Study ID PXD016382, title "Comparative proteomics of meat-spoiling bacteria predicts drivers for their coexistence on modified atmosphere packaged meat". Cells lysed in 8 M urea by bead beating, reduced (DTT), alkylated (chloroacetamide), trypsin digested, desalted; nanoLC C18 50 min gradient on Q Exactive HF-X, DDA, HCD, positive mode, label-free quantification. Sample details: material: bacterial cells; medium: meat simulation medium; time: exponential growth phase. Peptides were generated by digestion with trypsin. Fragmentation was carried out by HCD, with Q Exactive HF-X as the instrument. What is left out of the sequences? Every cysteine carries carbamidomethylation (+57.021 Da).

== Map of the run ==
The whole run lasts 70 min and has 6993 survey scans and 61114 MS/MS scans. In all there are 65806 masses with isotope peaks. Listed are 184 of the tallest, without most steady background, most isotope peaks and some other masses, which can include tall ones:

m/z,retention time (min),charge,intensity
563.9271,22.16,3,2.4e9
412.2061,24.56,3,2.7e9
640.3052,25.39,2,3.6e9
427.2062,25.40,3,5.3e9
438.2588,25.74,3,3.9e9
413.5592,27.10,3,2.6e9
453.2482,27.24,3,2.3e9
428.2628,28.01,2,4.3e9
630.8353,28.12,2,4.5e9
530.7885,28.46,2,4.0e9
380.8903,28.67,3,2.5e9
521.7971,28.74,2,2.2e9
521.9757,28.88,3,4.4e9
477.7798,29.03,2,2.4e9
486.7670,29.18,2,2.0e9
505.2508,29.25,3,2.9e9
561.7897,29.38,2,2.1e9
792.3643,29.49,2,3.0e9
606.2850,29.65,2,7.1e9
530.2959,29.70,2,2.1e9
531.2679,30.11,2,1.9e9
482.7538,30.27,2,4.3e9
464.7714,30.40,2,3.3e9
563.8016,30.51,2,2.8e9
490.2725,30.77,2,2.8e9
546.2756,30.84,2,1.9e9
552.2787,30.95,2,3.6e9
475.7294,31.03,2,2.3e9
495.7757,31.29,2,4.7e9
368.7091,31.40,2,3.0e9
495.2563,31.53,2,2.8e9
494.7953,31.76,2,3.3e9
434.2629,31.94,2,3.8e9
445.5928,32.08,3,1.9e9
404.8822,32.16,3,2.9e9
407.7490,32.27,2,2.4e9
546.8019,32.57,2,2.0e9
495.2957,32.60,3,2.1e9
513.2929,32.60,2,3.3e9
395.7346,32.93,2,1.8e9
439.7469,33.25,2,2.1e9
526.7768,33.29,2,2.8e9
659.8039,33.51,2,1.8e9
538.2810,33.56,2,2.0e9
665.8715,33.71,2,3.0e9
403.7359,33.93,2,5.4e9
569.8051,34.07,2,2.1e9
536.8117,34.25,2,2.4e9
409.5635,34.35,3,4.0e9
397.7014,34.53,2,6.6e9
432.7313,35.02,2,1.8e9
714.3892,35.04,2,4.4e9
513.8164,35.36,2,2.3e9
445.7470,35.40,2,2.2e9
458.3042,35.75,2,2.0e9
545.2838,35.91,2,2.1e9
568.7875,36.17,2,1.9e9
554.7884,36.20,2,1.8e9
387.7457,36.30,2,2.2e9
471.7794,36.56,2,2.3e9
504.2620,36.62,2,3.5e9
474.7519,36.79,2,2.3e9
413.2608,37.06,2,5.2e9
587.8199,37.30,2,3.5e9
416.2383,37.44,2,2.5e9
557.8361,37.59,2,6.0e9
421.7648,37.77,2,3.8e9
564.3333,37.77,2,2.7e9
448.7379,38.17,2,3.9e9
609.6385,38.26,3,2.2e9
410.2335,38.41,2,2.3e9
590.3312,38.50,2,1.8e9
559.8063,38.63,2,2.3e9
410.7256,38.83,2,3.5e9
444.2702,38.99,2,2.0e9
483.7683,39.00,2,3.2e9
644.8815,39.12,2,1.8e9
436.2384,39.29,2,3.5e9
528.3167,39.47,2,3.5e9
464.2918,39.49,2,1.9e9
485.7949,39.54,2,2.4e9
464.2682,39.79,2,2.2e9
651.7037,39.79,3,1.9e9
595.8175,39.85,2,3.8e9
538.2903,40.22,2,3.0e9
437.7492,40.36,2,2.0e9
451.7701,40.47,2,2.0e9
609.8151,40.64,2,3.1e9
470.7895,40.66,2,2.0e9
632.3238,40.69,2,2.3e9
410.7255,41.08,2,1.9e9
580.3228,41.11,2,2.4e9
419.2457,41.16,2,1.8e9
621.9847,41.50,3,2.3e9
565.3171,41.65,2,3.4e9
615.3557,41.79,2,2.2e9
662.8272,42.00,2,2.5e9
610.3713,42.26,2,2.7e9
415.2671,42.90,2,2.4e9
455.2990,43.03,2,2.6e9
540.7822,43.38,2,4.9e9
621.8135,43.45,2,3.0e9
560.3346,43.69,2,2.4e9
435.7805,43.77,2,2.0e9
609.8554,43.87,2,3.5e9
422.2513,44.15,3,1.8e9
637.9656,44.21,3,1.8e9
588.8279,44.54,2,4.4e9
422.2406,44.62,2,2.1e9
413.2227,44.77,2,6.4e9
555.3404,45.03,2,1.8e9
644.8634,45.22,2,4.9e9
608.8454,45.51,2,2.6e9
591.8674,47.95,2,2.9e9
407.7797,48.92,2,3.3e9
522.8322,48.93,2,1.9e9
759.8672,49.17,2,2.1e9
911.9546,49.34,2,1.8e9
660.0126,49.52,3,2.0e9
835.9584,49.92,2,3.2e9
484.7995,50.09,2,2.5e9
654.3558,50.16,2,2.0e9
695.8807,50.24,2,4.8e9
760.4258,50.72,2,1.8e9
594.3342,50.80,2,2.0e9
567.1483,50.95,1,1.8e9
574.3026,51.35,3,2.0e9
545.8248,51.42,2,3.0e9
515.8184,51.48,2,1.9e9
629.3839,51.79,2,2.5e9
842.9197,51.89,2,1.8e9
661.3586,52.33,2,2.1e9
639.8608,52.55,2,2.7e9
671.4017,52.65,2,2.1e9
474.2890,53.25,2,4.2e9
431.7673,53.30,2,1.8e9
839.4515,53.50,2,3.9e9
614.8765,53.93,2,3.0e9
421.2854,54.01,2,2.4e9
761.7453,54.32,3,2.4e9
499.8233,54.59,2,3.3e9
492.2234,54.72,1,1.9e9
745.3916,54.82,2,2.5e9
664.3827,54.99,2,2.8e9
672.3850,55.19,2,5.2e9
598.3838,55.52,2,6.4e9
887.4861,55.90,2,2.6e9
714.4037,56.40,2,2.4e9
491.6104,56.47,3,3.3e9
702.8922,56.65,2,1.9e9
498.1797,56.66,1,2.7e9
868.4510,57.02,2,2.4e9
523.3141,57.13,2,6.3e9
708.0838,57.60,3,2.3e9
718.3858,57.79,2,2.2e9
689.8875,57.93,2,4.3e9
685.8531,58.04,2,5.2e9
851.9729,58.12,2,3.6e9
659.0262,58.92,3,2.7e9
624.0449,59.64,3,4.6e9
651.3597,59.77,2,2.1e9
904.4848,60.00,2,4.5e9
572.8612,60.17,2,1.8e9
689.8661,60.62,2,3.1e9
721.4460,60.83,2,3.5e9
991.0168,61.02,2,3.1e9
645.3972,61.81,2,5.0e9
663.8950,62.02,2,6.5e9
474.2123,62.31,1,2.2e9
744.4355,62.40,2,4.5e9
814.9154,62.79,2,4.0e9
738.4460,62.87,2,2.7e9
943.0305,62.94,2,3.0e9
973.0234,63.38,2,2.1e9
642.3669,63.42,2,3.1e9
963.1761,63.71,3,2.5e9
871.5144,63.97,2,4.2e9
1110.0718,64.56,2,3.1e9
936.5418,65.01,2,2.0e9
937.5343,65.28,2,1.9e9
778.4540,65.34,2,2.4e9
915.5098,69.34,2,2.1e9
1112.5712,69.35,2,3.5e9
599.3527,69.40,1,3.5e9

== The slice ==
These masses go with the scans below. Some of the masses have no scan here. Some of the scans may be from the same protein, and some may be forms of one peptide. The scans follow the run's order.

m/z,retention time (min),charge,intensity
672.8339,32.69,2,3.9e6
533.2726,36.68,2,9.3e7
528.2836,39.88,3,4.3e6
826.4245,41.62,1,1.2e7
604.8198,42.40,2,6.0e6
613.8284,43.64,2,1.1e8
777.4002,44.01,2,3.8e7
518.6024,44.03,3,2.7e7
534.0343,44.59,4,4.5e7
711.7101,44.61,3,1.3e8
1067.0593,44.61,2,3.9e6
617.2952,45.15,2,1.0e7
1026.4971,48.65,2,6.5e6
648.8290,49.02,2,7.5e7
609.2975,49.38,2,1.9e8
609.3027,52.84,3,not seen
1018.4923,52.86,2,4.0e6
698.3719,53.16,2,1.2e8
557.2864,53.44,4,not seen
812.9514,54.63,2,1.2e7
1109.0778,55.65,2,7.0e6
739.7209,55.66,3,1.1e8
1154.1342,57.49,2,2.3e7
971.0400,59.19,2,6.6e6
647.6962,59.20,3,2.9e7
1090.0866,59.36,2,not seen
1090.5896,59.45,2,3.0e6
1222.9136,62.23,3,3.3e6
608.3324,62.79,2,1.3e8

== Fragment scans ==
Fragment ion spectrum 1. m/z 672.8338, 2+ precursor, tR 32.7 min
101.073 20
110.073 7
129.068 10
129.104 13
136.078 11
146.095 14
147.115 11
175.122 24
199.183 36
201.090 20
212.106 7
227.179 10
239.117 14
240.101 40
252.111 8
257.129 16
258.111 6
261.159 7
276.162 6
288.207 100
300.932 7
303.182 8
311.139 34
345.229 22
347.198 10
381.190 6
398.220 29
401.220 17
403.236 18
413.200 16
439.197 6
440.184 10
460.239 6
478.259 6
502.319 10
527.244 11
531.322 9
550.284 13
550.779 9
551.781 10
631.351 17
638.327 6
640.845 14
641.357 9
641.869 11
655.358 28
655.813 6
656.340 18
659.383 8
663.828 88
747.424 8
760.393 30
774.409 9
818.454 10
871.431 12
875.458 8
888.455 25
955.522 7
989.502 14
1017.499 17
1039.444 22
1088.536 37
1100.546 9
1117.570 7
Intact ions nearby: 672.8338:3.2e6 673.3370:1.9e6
Possible peptides:
1) QQAEQEEVDIR (99%)
What each peak is: y(2) at 288.207, prec-H2O²⁺ at 663.828, b(2)-NH3 at 240.101, y(9) at 1088.536, b(3)-NH3 at 311.139, y(6) at 760.393, y(7) at 888.455, y(1) at 175.122, b(9)-H2O at 1039.444, a(1) at 101.073, internal-AE at 201.090, y(3) at 403.236, y(8) at 1017.499, y(5) at 631.351, b(2) at 257.129, b(2)-H2O at 239.117, y(7)-NH3 at 871.431, b(4)-NH3 at 440.184, b(4)-H2O at 439.197, internal-EQ at 258.111

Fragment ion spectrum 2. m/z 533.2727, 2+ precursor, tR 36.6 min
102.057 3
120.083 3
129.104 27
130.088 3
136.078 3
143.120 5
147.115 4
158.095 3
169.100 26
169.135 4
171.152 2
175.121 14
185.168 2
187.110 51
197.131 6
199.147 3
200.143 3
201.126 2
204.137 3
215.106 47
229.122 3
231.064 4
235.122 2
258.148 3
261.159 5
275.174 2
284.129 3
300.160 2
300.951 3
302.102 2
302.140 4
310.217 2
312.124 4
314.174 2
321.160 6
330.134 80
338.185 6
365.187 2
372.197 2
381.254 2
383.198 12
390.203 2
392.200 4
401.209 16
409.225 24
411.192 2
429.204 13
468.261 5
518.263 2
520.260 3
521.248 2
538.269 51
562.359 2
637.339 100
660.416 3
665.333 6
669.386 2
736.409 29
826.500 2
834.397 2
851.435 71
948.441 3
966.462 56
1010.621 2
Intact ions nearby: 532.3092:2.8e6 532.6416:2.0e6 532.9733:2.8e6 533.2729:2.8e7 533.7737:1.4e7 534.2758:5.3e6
Possible peptides:
1) VDDVVEAYR (99%)
What each peak is: y(5) at 637.339, b(3) at 330.134, y(7) at 851.435, y(8) at 966.462, y(4) at 538.269, a(2) at 187.110, b(2) at 215.106, y(6) at 736.409, y(3) at 409.225, a(4) at 401.209, y(1) at 175.121, b(4) at 429.204, y(2) at 338.185, y(2)-NH3 at 321.160, internal-DD at 231.064, y(3)-NH3 at 392.200, b(3)-H2O at 312.124, a(3) at 302.140, immonium Y at 136.078, internal-VE at 229.122, y(1)-NH3 at 158.095, internal-VV at 199.147, y(4)-H2O at 520.260, immonium E at 102.057, internal-DVV at 314.174, internal-VEA at 300.160, y(4)-NH3 at 521.248, internal-VV-CO at 171.152, internal-VE-CO at 201.126, b(4)-H2O at 411.192

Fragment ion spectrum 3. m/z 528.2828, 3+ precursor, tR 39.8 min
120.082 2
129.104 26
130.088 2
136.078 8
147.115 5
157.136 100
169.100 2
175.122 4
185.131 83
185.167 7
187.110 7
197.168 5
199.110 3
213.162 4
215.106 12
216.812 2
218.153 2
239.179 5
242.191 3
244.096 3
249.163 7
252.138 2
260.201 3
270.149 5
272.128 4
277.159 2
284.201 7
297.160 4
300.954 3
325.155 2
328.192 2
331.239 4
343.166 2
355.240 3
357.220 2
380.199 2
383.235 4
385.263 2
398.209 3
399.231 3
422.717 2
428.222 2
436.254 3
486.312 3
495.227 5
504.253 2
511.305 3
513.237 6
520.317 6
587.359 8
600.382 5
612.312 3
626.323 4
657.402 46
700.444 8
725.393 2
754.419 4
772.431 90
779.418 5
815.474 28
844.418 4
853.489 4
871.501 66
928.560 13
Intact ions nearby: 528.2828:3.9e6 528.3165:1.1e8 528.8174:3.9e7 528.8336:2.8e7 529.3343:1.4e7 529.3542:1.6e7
Possible peptides:
1) LYVTVYPEDKEAR (90%)
What each peak is: immonium Y at 136.078, a(2) at 249.163, y(1) at 175.122, y(7) at 844.418, y(7)²⁺ at 422.717, b(2) at 277.159, y(8)²⁺ at 504.253
Likely also present: ALVDGAPTAIK, 2+, precursor 528.31. Ions: y(1) at 147.115, b(2) at 185.131, y(2) at 260.201, b(3) at 284.201, y(3) at 331.239, b(4) at 399.231, y(6) at 600.382, y(7) at 657.402, b(8) at 725.393, y(8) at 772.431, y(9) at 871.501

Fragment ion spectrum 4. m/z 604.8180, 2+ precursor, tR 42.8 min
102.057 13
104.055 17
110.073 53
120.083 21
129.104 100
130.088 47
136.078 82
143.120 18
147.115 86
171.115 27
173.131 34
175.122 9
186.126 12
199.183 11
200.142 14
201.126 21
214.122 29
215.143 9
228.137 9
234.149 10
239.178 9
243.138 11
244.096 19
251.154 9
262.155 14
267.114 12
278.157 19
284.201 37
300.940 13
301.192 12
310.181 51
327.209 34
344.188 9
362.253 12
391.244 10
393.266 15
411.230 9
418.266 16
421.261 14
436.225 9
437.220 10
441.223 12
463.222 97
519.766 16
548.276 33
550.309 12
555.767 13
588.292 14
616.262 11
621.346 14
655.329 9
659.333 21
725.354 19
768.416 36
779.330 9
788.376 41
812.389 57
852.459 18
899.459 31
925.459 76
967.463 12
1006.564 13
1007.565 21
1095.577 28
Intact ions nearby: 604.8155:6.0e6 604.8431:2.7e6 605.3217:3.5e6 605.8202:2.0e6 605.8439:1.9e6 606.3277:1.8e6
Possible peptides:
1) LGIHEAFMYK (99%)
What each peak is: y(1)-H2O at 129.104, y(7)²⁺ at 463.222, y(1) at 147.115, immonium Y at 136.078, immonium H at 110.073, y(2) at 310.181, y(1)-NH3 at 130.088, y(6) at 788.376, b(3) at 284.201, b(7) at 768.416, y(9)²⁺ at 548.276, b(8) at 899.459, b(2) at 171.115, y(5) at 659.333, immonium F at 120.083, a(2) at 143.120, immonium M at 104.055, y(8)²⁺ at 519.766, a(4) at 393.266, y(4) at 588.292, b(6) at 621.346, b(4) at 421.261, immonium E at 102.057, internal-HE at 267.114, y(3) at 441.223, b(5) at 550.309, internal-GIHE at 437.220, internal-IH at 251.154

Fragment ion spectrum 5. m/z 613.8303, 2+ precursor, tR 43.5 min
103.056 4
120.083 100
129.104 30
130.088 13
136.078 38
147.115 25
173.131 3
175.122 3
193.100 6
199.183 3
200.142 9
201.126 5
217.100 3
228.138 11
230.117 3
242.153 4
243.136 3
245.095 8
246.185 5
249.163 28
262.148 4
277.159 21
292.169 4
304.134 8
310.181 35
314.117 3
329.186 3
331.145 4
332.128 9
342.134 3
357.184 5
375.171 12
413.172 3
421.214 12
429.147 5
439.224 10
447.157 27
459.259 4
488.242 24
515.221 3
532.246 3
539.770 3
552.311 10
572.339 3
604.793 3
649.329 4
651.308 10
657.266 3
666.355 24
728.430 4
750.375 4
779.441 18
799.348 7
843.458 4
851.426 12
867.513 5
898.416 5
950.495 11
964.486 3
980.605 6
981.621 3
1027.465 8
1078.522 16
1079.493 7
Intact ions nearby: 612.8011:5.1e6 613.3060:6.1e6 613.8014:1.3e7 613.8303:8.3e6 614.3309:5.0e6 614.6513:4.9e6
Possible peptides:
1) LYVTVYPEDK (99%)
What each peak is: immonium Y at 136.078, y(1)-H2O at 129.104, a(2) at 249.163, y(1) at 147.115, y(4) at 488.242, b(2) at 277.159, y(1)-NH3 at 130.088, y(7) at 851.426, y(8) at 950.495, y(5) at 651.308, y(6) at 750.375, internal-PED at 342.134

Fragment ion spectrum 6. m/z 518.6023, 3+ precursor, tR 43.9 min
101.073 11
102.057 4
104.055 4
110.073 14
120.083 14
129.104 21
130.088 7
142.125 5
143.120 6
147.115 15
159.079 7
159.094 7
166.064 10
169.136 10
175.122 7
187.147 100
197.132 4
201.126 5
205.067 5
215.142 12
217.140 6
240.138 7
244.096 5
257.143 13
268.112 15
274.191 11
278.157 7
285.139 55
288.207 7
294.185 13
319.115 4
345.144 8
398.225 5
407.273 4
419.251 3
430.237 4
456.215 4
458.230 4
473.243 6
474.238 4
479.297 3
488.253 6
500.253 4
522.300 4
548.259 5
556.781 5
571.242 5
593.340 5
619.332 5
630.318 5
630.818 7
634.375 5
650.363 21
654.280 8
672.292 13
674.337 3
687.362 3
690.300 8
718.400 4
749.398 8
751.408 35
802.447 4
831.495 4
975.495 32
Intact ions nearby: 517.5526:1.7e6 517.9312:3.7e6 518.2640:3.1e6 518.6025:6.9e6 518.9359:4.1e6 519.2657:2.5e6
Possible peptides:
1) EKSEDTITGADIFK (99%)
What each peak is: y(7) at 751.408, y(1)-H2O at 129.104, y(6) at 650.363, y(1) at 147.115, immonium F at 120.083, b(6)-H2O at 672.292, y(2) at 294.185, internal-TGAD at 345.144, b(6) at 690.300, y(1)-NH3 at 130.088, b(2)-H2O at 240.138, b(12)²⁺ at 630.818, b(5)-H2O at 571.242, y(5) at 593.340, internal-GAD at 244.096, y(3) at 407.273, b(4)-H2O at 456.215, a(1) at 102.057, y(4) at 522.300

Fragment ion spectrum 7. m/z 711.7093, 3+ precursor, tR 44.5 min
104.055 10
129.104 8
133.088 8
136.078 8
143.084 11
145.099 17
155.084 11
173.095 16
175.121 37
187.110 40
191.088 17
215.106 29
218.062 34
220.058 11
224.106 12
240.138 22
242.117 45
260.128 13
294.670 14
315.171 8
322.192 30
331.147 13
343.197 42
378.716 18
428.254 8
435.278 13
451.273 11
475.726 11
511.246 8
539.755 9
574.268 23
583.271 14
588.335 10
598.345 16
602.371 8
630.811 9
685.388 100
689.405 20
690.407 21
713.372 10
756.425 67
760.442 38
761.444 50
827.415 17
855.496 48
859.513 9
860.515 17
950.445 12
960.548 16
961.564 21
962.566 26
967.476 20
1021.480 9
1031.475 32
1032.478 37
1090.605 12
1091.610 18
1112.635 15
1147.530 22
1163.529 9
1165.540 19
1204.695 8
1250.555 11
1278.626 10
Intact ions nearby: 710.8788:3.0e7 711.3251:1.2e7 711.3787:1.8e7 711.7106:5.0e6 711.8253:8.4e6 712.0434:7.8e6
Possible peptides:
1) DVLGDHANQAGSLVAPHYLR (99%)
What each peak is: y(5) at 685.388, y(6) at 756.425, y(7) at 855.496, y(5)²⁺ at 343.197, a(2) at 187.110, y(1) at 175.121, b(2) at 215.106, b(12)-H2O²⁺ at 574.268, b(12)-H2O at 1147.530, b(12) at 1165.540, y(6)²⁺ at 378.716, y(10) at 1112.635, y(4)²⁺ at 294.670, b(12)²⁺ at 583.271, b(9) at 950.445, b(9)²⁺ at 475.726, y(3) at 451.273, y(4) at 588.335, b(13) at 1278.626, b(10) at 1021.480, b(13)-H2O²⁺ at 630.811, b(11)²⁺ at 539.755, y(7)²⁺ at 428.254, immonium Y at 136.078, b(10)²⁺ at 511.246
Likely also present: ATSMGM[+15.9949]NDYIFR, 2+, precursor 711.32. Ions: b(2) at 173.095, b(3) at 260.128, y(2) at 322.192, y(3) at 435.278, y(4) at 598.345, y(5) at 713.372, y(6) at 827.415, y(8) at 1031.475

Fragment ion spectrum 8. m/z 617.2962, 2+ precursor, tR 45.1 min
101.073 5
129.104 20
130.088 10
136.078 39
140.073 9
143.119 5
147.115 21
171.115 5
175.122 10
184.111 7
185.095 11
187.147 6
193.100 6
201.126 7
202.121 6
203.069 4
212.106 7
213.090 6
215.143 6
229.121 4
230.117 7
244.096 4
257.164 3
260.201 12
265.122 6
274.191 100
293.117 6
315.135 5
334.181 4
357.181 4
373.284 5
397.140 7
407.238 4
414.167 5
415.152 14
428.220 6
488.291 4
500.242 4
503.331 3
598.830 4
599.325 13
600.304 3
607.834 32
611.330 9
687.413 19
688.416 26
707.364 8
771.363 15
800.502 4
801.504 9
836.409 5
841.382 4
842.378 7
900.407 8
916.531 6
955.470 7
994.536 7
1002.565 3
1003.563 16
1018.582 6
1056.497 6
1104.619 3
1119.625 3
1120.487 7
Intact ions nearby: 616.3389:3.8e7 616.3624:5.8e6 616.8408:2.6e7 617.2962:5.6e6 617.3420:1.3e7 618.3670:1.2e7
Possible peptides:
1) LGYECGFM[+15.9949]IK (99%)
What each peak is: immonium Y at 136.078, y(1) at 147.115, y(1)-H2O at 129.104, y(6) at 771.363, y(2) at 260.201, y(1)-NH3 at 130.088, y(5) at 611.330, y(6)-CH4SO at 707.364, y(7) at 900.407, y(9) at 1120.487, y(9)-CH4SO at 1056.497, y(7)-CH4SO at 836.409, b(2) at 171.115, a(2) at 143.119, y(3) at 407.238, b(3) at 334.181

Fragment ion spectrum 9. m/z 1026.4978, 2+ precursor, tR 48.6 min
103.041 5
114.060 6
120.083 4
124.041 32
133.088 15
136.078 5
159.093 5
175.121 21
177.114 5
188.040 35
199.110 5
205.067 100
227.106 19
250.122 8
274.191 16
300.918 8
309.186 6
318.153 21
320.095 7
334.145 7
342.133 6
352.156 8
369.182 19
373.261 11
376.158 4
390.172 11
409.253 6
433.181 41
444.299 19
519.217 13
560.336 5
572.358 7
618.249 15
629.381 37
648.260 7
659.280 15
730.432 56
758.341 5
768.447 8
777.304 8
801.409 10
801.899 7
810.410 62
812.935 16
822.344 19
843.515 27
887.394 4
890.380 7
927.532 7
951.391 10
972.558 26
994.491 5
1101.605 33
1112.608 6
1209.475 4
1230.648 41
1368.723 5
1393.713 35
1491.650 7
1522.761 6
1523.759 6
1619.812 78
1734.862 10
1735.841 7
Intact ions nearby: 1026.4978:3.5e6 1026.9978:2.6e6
Possible peptides:
1) GM[+15.9949]LDPEYEEEITGQAVVR (99%)
What each peak is: b(2) at 205.067, y(14) at 1619.812, y(14)²⁺ at 810.410, y(7) at 730.432, y(11) at 1230.648, b(4) at 433.181, y(6) at 629.381, y(12) at 1393.713, y(10) at 1101.605, y(8) at 843.515, y(9) at 972.558, y(1) at 175.121, b(3) at 318.153, internal-PE at 227.106, y(4) at 444.299, b(7) at 822.344, b(4)-CH4SO at 369.182, y(2) at 274.191, b(6) at 659.280, internal-PEYE at 519.217, internal-PEY at 390.172, y(3) at 373.261, b(8) at 951.391, y(14)-H2O²⁺ at 801.409, internal-PEYEEE at 777.304, y(5) at 572.358, internal-PEYEE at 648.260, y(14)-NH3²⁺ at 801.899, y(13)+i at 1523.759, y(13) at 1522.761, internal-DPE at 342.133, immonium Y at 136.078, b(7)-CH4SO at 758.341, internal-PE-CO at 199.110, prec-CH4SO²⁺ at 994.491, b(10) at 1209.475, b(8)-CH4SO at 887.394, internal-M[+15.9949]LD at 376.158

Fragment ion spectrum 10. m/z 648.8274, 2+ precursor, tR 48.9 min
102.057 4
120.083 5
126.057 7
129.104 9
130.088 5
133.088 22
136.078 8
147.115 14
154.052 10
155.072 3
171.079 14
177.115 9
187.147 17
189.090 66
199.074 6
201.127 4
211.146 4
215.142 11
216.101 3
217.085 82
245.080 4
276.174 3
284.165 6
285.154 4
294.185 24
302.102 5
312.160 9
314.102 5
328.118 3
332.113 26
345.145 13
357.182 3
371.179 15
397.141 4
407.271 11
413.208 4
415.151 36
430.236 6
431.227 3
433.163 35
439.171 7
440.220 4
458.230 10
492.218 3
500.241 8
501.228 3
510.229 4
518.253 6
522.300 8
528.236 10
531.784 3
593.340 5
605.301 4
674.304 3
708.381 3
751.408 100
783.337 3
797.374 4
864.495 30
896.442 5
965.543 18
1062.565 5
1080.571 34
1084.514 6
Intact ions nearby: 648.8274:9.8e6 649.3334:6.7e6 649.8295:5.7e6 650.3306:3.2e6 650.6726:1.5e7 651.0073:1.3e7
Against scan 6, the neutral mass is about 257.14 Da lighter. Shared peaks include scan 6's y(1), y(2), y(3), y(4), y(5) and y(7). Moved by the same mass: scan 6's b(6) to 433.163 (b(4) here).
Possible peptides:
1) SEDTITGADIFK (99%)
What each peak is: y(7) at 751.408, b(2) at 217.085, a(2) at 189.090, b(4)-H2O at 415.151, b(4) at 433.163, y(10) at 1080.571, y(8) at 864.495, b(3) at 332.113, y(2) at 294.185, y(9) at 965.543, internal-TI-CO at 187.147, y(1) at 147.115, internal-TGAD at 345.145, y(3) at 407.271, internal-TI at 215.142, b(5)-H2O at 528.236, y(1)-H2O at 129.104, y(4) at 522.300, b(2)-H2O at 199.074, b(3)-H2O at 314.102, y(10)-H2O at 1062.565, y(5) at 593.340, y(1)-NH3 at 130.088, immonium F at 120.083, immonium E at 102.057, internal-ED at 245.080, y(2)-H2O at 276.174, internal-GADI at 357.182, y(10)-H2O²⁺ at 531.784

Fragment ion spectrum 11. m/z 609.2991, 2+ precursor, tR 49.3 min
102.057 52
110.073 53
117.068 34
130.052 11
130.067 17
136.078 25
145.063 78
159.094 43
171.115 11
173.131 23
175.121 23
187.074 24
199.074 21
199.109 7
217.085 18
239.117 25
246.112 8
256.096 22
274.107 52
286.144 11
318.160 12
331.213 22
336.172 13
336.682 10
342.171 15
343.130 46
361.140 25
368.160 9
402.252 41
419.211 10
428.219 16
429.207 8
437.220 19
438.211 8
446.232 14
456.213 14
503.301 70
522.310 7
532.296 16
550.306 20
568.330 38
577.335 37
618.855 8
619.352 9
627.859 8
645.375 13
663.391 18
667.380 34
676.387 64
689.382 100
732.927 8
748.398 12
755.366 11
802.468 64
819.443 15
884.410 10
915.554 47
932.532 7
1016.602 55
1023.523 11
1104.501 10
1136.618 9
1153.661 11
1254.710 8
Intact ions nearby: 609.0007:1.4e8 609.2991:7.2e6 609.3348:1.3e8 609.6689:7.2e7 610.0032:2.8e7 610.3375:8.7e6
Relative to scan 8, the neutral mass is about 15.99 Da lighter. Shared peaks include that scan's b(2). Moved by the same mass: scan 8's y(6) to 755.366, y(7) to 884.410, y(9) to 1104.501.
Possible peptides:
1) LGYECGFMIK (90%)
What each peak is: immonium Y at 136.078, y(6) at 755.366, b(2) at 171.115, y(9) at 1104.501, y(7) at 884.410

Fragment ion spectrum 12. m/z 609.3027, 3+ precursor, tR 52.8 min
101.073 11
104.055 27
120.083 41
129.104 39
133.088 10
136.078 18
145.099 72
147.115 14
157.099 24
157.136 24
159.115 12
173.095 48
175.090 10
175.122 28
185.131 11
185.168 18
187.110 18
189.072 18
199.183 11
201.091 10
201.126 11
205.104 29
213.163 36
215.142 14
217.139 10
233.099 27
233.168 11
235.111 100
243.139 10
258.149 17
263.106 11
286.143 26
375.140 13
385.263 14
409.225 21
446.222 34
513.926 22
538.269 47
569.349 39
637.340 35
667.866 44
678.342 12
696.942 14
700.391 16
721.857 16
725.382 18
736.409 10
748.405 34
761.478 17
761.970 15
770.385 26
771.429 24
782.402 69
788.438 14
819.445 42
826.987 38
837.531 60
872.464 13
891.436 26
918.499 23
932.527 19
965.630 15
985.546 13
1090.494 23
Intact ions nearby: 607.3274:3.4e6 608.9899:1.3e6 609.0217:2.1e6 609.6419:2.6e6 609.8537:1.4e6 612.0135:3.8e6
Against scan 2, the neutral mass is about 760.36 Da heavier. The peaks in common include scan 2's y(1), y(3), y(4), y(5) and y(6). Moved by the same mass: scan 2's b(3) to 1090.494 (b(9) here).
Possible peptides:
1) DFNDLRVDDVVEAYR (99%)
What each peak is: a(2) at 235.111, y(13)²⁺ at 782.402, y(4) at 538.269, y(11)²⁺ at 667.866, immonium F at 120.083, y(5) at 637.340, y(1) at 175.122, b(9) at 1090.494, y(3) at 409.225, y(12)²⁺ at 725.382, immonium Y at 136.078, b(2) at 263.106, y(6) at 736.409

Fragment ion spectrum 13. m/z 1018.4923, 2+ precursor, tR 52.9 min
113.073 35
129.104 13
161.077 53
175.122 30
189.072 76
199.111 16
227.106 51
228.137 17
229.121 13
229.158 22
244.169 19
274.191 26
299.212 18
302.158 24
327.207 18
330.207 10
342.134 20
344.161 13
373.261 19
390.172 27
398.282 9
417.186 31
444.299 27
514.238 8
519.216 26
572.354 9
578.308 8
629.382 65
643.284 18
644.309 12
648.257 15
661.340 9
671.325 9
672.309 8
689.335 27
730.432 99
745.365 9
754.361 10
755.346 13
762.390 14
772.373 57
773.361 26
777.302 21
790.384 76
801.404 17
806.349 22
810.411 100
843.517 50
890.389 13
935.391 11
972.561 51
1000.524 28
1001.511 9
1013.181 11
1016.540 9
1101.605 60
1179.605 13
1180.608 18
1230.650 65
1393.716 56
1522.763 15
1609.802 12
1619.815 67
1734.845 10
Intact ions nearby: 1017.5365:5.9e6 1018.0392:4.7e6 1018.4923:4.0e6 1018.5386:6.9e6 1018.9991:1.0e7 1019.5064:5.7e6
Relative to scan 9, the neutral mass is about 16.01 Da lighter. Recurring here: that scan's y(8), y(9), y(10), y(11), y(12), y(13), y(14) and y(14)²⁺. Moved by the same mass: scan 9's b(6) to 643.284, b(7) to 806.349, b(8) to 935.391.
Possible peptides:
1) GMLDPEYEEEITGQAVVR (90%)
What each peak is: y(14)²⁺ at 810.411, y(7) at 730.432, b(2) at 189.072, y(14) at 1619.815, y(6) at 629.382, y(11) at 1230.650, y(10) at 1101.605, y(12) at 1393.716, a(2) at 161.077, internal-PE at 227.106, y(9) at 972.561, y(8) at 843.517, b(4) at 417.186, y(1) at 175.122, y(4) at 444.299, internal-PEY at 390.172, y(2) at 274.191, internal-PEYE at 519.216, b(3) at 302.158, b(7) at 806.349, internal-PEYEEE at 777.302, internal-DPE at 342.134, y(3) at 373.261, b(6) at 643.284, y(14)-H2O²⁺ at 801.404, internal-PE-CO at 199.111, y(13) at 1522.763, internal-PEYEE at 648.257, internal-LD at 229.121, b(8) at 935.391, y(15) at 1734.845, y(5) at 572.354, b(5) at 514.238
Likely also present: GIGVVSENVYSINDTIEPK, 2+, precursor 1017.54. Ions: b(3) at 228.137, y(2) at 244.169, b(4) at 327.207, y(9) at 1016.540, y(10) at 1179.605

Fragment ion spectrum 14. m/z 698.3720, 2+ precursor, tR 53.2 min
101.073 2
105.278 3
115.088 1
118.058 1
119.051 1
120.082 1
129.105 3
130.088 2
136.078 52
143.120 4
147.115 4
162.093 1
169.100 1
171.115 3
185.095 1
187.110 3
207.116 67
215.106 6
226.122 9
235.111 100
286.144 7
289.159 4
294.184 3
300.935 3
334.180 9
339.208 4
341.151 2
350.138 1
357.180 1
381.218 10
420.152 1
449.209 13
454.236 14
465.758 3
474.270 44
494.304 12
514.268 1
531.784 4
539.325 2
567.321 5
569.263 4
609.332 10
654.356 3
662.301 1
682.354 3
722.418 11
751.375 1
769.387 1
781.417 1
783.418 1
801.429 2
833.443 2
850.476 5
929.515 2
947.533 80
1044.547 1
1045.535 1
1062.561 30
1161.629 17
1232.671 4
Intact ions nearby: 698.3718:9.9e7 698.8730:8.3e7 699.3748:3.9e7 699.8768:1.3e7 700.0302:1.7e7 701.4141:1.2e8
Possible peptides:
1) YAVDPQLDISFK (99%)
What each peak is: b(2) at 235.111, y(8) at 947.533, a(2) at 207.116, immonium Y at 136.078, y(8)²⁺ at 474.270, y(9) at 1062.561, y(10) at 1161.629, internal-DPQL at 454.236, b(4) at 449.209, y(4) at 494.304, y(6) at 722.418, y(3) at 381.218, y(5) at 609.332, b(3) at 334.180, internal-PQ at 226.122, internal-AVD at 286.144, internal-VD at 215.106, y(7) at 850.476, internal-PQLDI at 567.321, y(1) at 147.115, internal-PQL at 339.208, y(11) at 1232.671, internal-AV-CO at 143.120, y(9)²⁺ at 531.784, internal-VD-CO at 187.110, y(8)-NH3²⁺ at 465.758, y(2) at 294.184, internal-AV at 171.115, y(1)-H2O at 129.105, internal-PQLDIS at 654.356, immonium Q at 101.073, internal-DPQ at 341.151, y(1)-NH3 at 130.088, y(8)-H2O at 929.515, immonium F at 120.082, y(9)-H2O at 1044.547, internal-QLD at 357.180, y(9)-NH3 at 1045.535

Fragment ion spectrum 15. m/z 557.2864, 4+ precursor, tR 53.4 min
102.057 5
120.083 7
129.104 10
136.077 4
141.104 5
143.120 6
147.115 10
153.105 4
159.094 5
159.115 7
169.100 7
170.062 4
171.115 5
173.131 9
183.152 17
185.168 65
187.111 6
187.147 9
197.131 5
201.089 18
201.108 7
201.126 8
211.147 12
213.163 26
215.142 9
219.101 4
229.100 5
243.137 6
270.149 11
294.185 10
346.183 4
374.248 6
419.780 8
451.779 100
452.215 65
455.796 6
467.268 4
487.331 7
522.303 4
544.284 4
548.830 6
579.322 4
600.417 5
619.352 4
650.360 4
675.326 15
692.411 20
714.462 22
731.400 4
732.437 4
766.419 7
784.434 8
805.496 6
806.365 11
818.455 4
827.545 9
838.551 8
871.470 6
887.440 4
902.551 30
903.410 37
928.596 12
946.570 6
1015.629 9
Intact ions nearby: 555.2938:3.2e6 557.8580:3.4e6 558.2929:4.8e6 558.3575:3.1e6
Possible peptides: unidentified

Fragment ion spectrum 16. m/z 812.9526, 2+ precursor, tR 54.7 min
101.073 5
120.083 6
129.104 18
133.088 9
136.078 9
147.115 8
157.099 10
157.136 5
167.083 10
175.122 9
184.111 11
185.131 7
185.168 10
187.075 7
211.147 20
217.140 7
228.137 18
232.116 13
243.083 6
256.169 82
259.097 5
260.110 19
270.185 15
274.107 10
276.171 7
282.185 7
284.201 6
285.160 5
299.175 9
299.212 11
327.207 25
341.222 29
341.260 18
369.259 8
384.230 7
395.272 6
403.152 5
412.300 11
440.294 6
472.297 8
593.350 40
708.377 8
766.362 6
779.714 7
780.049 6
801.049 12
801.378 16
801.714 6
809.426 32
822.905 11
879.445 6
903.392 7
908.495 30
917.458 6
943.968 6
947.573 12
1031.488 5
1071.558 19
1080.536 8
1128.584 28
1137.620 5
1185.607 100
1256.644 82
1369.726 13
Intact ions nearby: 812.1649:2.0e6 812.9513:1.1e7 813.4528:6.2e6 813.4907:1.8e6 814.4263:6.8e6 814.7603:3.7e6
Possible peptides:
1) VGVIAGGYVTDGFITR (99%)
What each peak is: y(11) at 1185.607, y(12) at 1256.644, b(3) at 256.169, y(5) at 593.350, y(7) at 809.426, y(8) at 908.495, internal-GVIA at 341.222, y(10) at 1128.584, y(9) at 1071.558, a(2) at 129.104, internal-GVI at 270.185, y(13) at 1369.726, a(5) at 412.300, b(2) at 157.099, internal-TDG at 274.107, y(1) at 175.122, immonium Y at 136.078, internal-IAGG at 299.175, y(6) at 708.377, internal-IA at 185.131, y(2) at 276.171, b(5) at 440.294, immonium F at 120.083, internal-VIA at 284.201, internal-IA-CO at 157.136

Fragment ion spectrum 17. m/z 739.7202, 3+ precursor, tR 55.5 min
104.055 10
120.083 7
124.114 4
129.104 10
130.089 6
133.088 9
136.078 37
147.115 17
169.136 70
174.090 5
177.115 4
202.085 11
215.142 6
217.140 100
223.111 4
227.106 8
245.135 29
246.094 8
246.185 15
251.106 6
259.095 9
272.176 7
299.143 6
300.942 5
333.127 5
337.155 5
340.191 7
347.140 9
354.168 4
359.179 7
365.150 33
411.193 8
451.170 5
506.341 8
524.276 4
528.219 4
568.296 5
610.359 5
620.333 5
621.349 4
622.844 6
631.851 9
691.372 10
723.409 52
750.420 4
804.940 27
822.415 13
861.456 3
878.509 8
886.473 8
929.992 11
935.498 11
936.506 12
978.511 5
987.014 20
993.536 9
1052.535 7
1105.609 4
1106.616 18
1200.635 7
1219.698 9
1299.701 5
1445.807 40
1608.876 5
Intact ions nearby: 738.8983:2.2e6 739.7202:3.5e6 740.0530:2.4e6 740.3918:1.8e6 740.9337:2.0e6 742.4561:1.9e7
Possible peptides:
1) IMNSYYPEILDKEDFIVK (99%)
What each peak is: a(2) at 217.140, y(12)²⁺ at 723.409, y(12) at 1445.807, immonium Y at 136.078, internal-NSY at 365.150, b(2) at 245.135, y(13)²⁺ at 804.940, y(16)²⁺ at 987.014, y(9) at 1106.616, y(1) at 147.115, y(2) at 246.185, internal-NS at 202.085, y(15)²⁺ at 929.992, immonium M at 104.055, y(1)-H2O at 129.104, internal-NSY-H2O at 347.140, y(8) at 993.536, internal-MN at 246.094, y(14)²⁺ at 886.473, internal-PE at 227.106, y(7) at 878.509, y(4) at 506.341, internal-PEI at 340.191, y(17)²⁺ at 1052.535, b(3) at 359.179, immonium F at 120.083, y(1)-NH3 at 130.089, internal-SY at 251.106, y(15)³⁺ at 620.333, internal-NS-CO at 174.090, y(10)²⁺ at 610.359, y(13) at 1608.876, internal-MNS at 333.127, internal-NSYY at 528.219, internal-SY-CO at 223.111, y(6) at 750.420

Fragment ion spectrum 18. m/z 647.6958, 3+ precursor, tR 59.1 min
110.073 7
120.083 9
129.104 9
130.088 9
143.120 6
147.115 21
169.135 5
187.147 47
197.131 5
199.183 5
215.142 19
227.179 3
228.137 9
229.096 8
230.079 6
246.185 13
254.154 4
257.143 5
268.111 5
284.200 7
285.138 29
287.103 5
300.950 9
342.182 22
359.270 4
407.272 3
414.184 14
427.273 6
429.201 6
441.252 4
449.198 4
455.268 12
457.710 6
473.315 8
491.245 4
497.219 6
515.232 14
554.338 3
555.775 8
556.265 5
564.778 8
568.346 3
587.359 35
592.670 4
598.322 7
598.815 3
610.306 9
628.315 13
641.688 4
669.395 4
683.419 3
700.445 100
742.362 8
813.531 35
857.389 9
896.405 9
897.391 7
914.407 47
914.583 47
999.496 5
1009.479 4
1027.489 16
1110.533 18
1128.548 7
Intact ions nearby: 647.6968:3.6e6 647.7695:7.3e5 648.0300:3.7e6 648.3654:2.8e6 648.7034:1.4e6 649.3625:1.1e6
Possible peptides:
1) FHETINDGLTILNNIVK (95%)
2) FHETINDGLTILNNLVK (5%)
Mass alone cannot separate the I and L versions.
What each peak is under the best match: y(6) at 700.445, b(8) at 914.407, y(8) at 914.583, internal-TI-CO at 187.147, y(7) at 813.531, y(5) at 587.359, b(2) at 285.138, internal-LNN at 342.182, y(1) at 147.115, internal-TI at 215.142, b(10)-H2O at 1110.533, b(9) at 1027.489, b(3) at 414.184, b(4) at 515.232, y(2) at 246.185, b(5) at 628.315, internal-ILNN at 455.268, internal-IN at 228.137, y(1)-NH3 at 130.088, b(7) at 857.389, y(1)-H2O at 129.104, immonium F at 120.083, b(8)-H2O at 896.405, b(5)-H2O at 610.306, y(4) at 473.315, b(6) at 742.362, internal-NN at 229.096, b(10)²⁺ at 564.778, b(10)-H2O²⁺ at 555.775, b(8)-NH3 at 897.391, immonium H at 110.073, b(10) at 1128.548, internal-ND at 230.079, b(8)²⁺ at 457.710, b(7)²⁺ at 429.201, b(4)-H2O at 497.219, internal-IL-CO at 199.183, b(10)-NH3²⁺ at 556.265, a(9) at 999.496, a(2) at 257.143, internal-NDG at 287.103, internal-TI-H2O at 197.131, b(8)-NH3²⁺ at 449.198, prec-H2O³⁺ at 641.688, internal-NNIV at 441.252, y(3) at 359.270, b(9)-H2O at 1009.479, internal-IL at 227.179, y(7)²⁺ at 407.272, y(6)-NH3 at 683.419

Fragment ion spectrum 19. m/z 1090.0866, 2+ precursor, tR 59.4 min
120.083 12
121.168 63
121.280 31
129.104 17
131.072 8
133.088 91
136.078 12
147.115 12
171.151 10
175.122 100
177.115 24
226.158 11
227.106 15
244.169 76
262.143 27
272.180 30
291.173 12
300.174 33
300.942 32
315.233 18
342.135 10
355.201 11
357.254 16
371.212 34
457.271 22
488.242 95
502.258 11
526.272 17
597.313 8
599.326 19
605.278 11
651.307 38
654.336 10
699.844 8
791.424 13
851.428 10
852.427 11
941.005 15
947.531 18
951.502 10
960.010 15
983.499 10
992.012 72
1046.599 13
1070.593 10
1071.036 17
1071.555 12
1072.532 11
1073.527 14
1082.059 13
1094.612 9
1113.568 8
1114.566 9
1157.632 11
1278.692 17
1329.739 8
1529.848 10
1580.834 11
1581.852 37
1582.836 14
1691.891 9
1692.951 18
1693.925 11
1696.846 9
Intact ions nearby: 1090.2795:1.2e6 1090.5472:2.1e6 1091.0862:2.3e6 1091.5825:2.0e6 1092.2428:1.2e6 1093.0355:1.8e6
Relative to scan 5, this peptide measures about 952.51 Da heavier. Shared peaks include scan 5's y(1), y(4), y(5) and y(7).
Possible peptides:
1) WLALDPEKLYVTVYPEDK (99%)
What each peak is: y(4) at 488.242, y(5) at 651.307, b(3) at 371.212, b(2) at 300.174, a(2) at 272.180, y(2) at 262.143, b(5) at 599.326, y(1)-H2O at 129.104, immonium Y at 136.078, y(1) at 147.115, y(13) at 1580.834, internal-PEK at 355.201, y(7)+i at 852.427, internal-DPE at 342.135, y(7) at 851.428, y(9)+i at 1114.566, y(9) at 1113.568

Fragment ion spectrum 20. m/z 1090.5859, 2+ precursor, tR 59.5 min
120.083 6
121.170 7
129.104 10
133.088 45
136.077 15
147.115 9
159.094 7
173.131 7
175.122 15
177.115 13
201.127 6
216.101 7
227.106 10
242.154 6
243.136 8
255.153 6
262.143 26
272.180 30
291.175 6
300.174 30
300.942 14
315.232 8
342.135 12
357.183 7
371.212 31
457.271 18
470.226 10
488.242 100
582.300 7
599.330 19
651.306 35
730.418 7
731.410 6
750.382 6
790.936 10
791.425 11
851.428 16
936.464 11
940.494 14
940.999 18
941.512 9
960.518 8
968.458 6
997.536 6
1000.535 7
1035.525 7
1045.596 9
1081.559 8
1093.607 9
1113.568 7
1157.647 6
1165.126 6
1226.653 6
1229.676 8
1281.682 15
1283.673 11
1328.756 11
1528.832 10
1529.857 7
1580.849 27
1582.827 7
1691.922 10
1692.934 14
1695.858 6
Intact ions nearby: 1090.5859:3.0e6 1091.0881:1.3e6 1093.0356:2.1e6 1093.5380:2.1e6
Possible peptides:
1) WLALDPEKLYVTVYPEDK via the M+1 peak (99%)
What each peak is: y(4) at 488.242, y(5) at 651.306, b(3) at 371.212, b(2) at 300.174, a(2) at 272.180, y(13) at 1580.849, y(2) at 262.143, b(5) at 599.330, y(16)²⁺+i at 940.999, y(7) at 851.428, immonium Y at 136.077, y(16)²⁺ at 940.494, b(14)+i at 1692.934, internal-DPE at 342.135, b(11) at 1328.756, b(14) at 1691.922, y(13)²⁺ at 790.936, y(1)-H2O at 129.104, internal-PE at 227.106, y(4)-H2O at 470.226, y(1) at 147.115, prec-NH3²⁺ at 1081.559, b(10) at 1229.676, internal-VT-CO at 173.131, y(9) at 1113.568, internal-PEKLYV at 730.418, immonium W at 159.094, internal-VT at 201.127, y(6) at 750.382, y(10) at 1226.653, y(14) at 1695.858

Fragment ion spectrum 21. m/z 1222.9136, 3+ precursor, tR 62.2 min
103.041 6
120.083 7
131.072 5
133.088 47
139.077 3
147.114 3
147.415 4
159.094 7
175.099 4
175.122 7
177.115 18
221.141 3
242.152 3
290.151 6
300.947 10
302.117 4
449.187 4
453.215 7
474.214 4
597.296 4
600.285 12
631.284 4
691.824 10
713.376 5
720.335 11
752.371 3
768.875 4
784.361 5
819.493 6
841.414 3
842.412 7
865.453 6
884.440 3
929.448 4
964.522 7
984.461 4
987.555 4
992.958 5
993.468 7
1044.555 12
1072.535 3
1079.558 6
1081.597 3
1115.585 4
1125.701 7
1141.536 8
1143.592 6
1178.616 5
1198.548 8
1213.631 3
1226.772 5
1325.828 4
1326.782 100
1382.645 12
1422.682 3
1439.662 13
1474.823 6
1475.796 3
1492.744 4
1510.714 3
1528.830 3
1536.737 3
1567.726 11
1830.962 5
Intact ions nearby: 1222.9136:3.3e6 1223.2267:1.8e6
Possible peptides:
1) VGLTDEHIVDVEDNFWDIGAGPSGPDSEIFYDR via the M+2 peak (99%)
What each peak is: y(13) at 1439.662, y(4) at 600.285, y(12) at 1382.645, y(15) at 1567.726, y(13)²⁺ at 720.335, y(12)²⁺ at 691.824, y(10) at 1198.548, y(9) at 1141.536, b(17)²⁺+i at 993.468, y(3) at 453.215, y(6) at 842.412, b(9) at 964.522, immonium F at 120.083, immonium W at 159.094, y(1) at 175.122, y(2) at 290.151, b(8) at 865.453, b(10) at 1079.558, b(17)²⁺ at 992.958, b(11) at 1178.616, y(15)²⁺ at 784.361, y(5) at 713.376, b(14)²⁺ at 768.875, y(7) at 929.448, internal-FWD at 449.187, b(17)-NH3²⁺ at 984.461, b(6)-H2O at 597.296, y(14) at 1510.714, b(14) at 1536.737, b(7) at 752.371, b(13) at 1422.682, internal-IGA at 242.152

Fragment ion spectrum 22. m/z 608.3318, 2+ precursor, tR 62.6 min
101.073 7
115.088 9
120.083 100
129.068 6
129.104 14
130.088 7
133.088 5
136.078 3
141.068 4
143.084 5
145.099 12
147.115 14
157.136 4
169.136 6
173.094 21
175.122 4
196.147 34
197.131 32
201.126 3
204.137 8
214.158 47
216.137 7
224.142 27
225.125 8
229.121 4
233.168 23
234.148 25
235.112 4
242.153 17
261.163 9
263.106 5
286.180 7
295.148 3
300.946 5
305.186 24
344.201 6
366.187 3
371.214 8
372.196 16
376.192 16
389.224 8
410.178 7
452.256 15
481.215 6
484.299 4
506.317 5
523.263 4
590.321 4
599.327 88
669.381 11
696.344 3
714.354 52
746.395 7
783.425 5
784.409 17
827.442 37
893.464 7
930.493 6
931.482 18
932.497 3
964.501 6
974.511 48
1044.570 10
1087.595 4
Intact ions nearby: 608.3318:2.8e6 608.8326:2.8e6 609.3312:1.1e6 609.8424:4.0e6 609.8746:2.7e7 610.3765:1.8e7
Possible peptides:
1) QLFLDFFASK (99%)
What each peak is: immonium F at 120.083, y(5) at 599.327, y(6) at 714.354, y(8) at 974.511, a(2) at 214.158, y(7) at 827.442, b(2)-H2O at 224.142, y(2) at 234.148, y(3) at 305.186, internal-LF-CO at 233.168, b(2) at 242.153, b(3)-NH3 at 372.196, internal-FLD at 376.192, y(4) at 452.256, y(1)-H2O at 129.104, y(1) at 147.115, internal-LF at 261.163, b(3)-H2O at 371.214, b(3) at 389.224, b(2)-NH3 at 225.125, b(6)-H2O at 746.395, internal-DFF at 410.178, a(1) at 101.073, y(1)-NH3 at 130.088, y(2)-H2O at 216.137, b(7)-H2O at 893.464, b(8)-H2O at 964.501, internal-DFFA at 481.215, internal-DF at 263.106, internal-LD at 229.121, internal-FLDF at 523.263, internal-DF-CO at 235.112, b(4)-H2O at 484.299, y(9) at 1087.595, internal-FF at 295.148, y(6)-H2O at 696.344, internal-LD-CO at 201.126, internal-FFA at 366.187

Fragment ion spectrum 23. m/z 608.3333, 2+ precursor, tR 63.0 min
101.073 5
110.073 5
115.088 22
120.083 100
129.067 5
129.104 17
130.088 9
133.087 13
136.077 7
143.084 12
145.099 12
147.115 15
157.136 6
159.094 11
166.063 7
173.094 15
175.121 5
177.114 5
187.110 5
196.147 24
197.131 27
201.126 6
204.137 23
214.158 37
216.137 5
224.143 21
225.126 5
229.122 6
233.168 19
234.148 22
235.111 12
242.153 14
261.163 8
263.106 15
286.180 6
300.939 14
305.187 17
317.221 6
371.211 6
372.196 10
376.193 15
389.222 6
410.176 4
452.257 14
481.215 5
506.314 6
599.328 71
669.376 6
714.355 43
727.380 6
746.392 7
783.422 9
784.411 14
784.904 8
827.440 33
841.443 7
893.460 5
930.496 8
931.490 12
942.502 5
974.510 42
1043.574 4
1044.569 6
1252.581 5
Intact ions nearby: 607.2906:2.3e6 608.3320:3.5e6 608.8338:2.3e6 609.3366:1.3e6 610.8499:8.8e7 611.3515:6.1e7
The same precursor as scan 22 and at about the same time. Shared peaks include scan 22's y(1), y(2), y(3), y(4), y(5), y(6), y(7) and y(8).
Possible peptides:
1) QLFLDFFASK (99%)
What each peak is: immonium F at 120.083, y(5) at 599.328, y(6) at 714.355, y(8) at 974.510, a(2) at 214.158, y(7) at 827.440, y(2) at 234.148, b(2)-H2O at 224.143, internal-LF-CO at 233.168, y(3) at 305.187, y(1)-H2O at 129.104, y(1) at 147.115, internal-DF at 263.106, internal-FLD at 376.193, b(2) at 242.153, y(4) at 452.257, internal-DF-CO at 235.111, b(3)-NH3 at 372.196, y(1)-NH3 at 130.088, internal-LF at 261.163, b(6)-H2O at 746.392, b(3)-H2O at 371.211, internal-LD-CO at 201.126, internal-LD at 229.122, b(3) at 389.222, a(1) at 101.073, b(7)-H2O at 893.460, y(2)-H2O at 216.137, internal-DFFA at 481.215, b(2)-NH3 at 225.126, internal-DFF at 410.176

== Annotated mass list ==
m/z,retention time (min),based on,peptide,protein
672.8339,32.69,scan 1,QQAEQEEVDIR,infB
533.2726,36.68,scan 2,VDDVVEAYR,infB
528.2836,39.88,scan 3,LYVTVYPEDKEAR,alaS
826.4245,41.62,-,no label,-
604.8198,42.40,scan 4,LGIHEAFMYK,alaS
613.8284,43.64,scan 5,LYVTVYPEDK,alaS
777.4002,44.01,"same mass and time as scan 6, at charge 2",EKSEDTITGADIFK,alaS
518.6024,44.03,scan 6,EKSEDTITGADIFK,alaS
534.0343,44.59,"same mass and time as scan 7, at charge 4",DVLGDHANQAGSLVAPHYLR,alaS
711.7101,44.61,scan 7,DVLGDHANQAGSLVAPHYLR,alaS
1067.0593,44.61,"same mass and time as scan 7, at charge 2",DVLGDHANQAGSLVAPHYLR,alaS
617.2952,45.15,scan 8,LGYECGFM[+15.9949]IK,infB
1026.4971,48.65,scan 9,GM[+15.9949]LDPEYEEEITGQAVVR,infB
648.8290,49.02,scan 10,SEDTITGADIFK,alaS
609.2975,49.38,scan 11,LGYECGFMIK,infB
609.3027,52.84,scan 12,DFNDLRVDDVVEAYR,infB
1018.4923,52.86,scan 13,GMLDPEYEEEITGQAVVR,infB
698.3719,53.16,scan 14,YAVDPQLDISFK,alaS
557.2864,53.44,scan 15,no label,-
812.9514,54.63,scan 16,VGVIAGGYVTDGFITR,infB
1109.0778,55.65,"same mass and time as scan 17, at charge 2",IMNSYYPEILDKEDFIVK,alaS
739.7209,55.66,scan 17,IMNSYYPEILDKEDFIVK,alaS
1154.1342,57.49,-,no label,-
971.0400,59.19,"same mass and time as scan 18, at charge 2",FHETINDGLTILNNIVK,alaS
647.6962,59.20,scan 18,FHETINDGLTILNNIVK,alaS
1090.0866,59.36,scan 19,WLALDPEKLYVTVYPEDK,alaS
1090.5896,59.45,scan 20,WLALDPEKLYVTVYPEDK via the M+1 peak,alaS
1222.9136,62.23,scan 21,VGLTDEHIVDVEDNFWDIGAGPSGPDSEIFYDR via the M+2 peak,alaS
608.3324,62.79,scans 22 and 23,QLFLDFFASK,alaS

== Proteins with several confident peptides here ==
- Scans 1, 2, 8, 9, 11, 12, 13 and 16: 6 peptides of Translation initiation factor IF-2 (infB, A0A5F0MBC6). These scans cover residues 672-682, 700-717, 725-740 and 773-797 of its 804 residues.
- Scans 3, 4, 5, 6, 7, 10, 14, 17, 18, 19, 20, 21, 22 and 23: 12 peptides of Alanine--tRNA ligase (alaS, A0A7Z8CXM3). These scans cover residues 11-20, 117-137, 144-176, 267-278, 320-329, 337-354, 363-379, 383-396 and 581-600 of its 882 residues.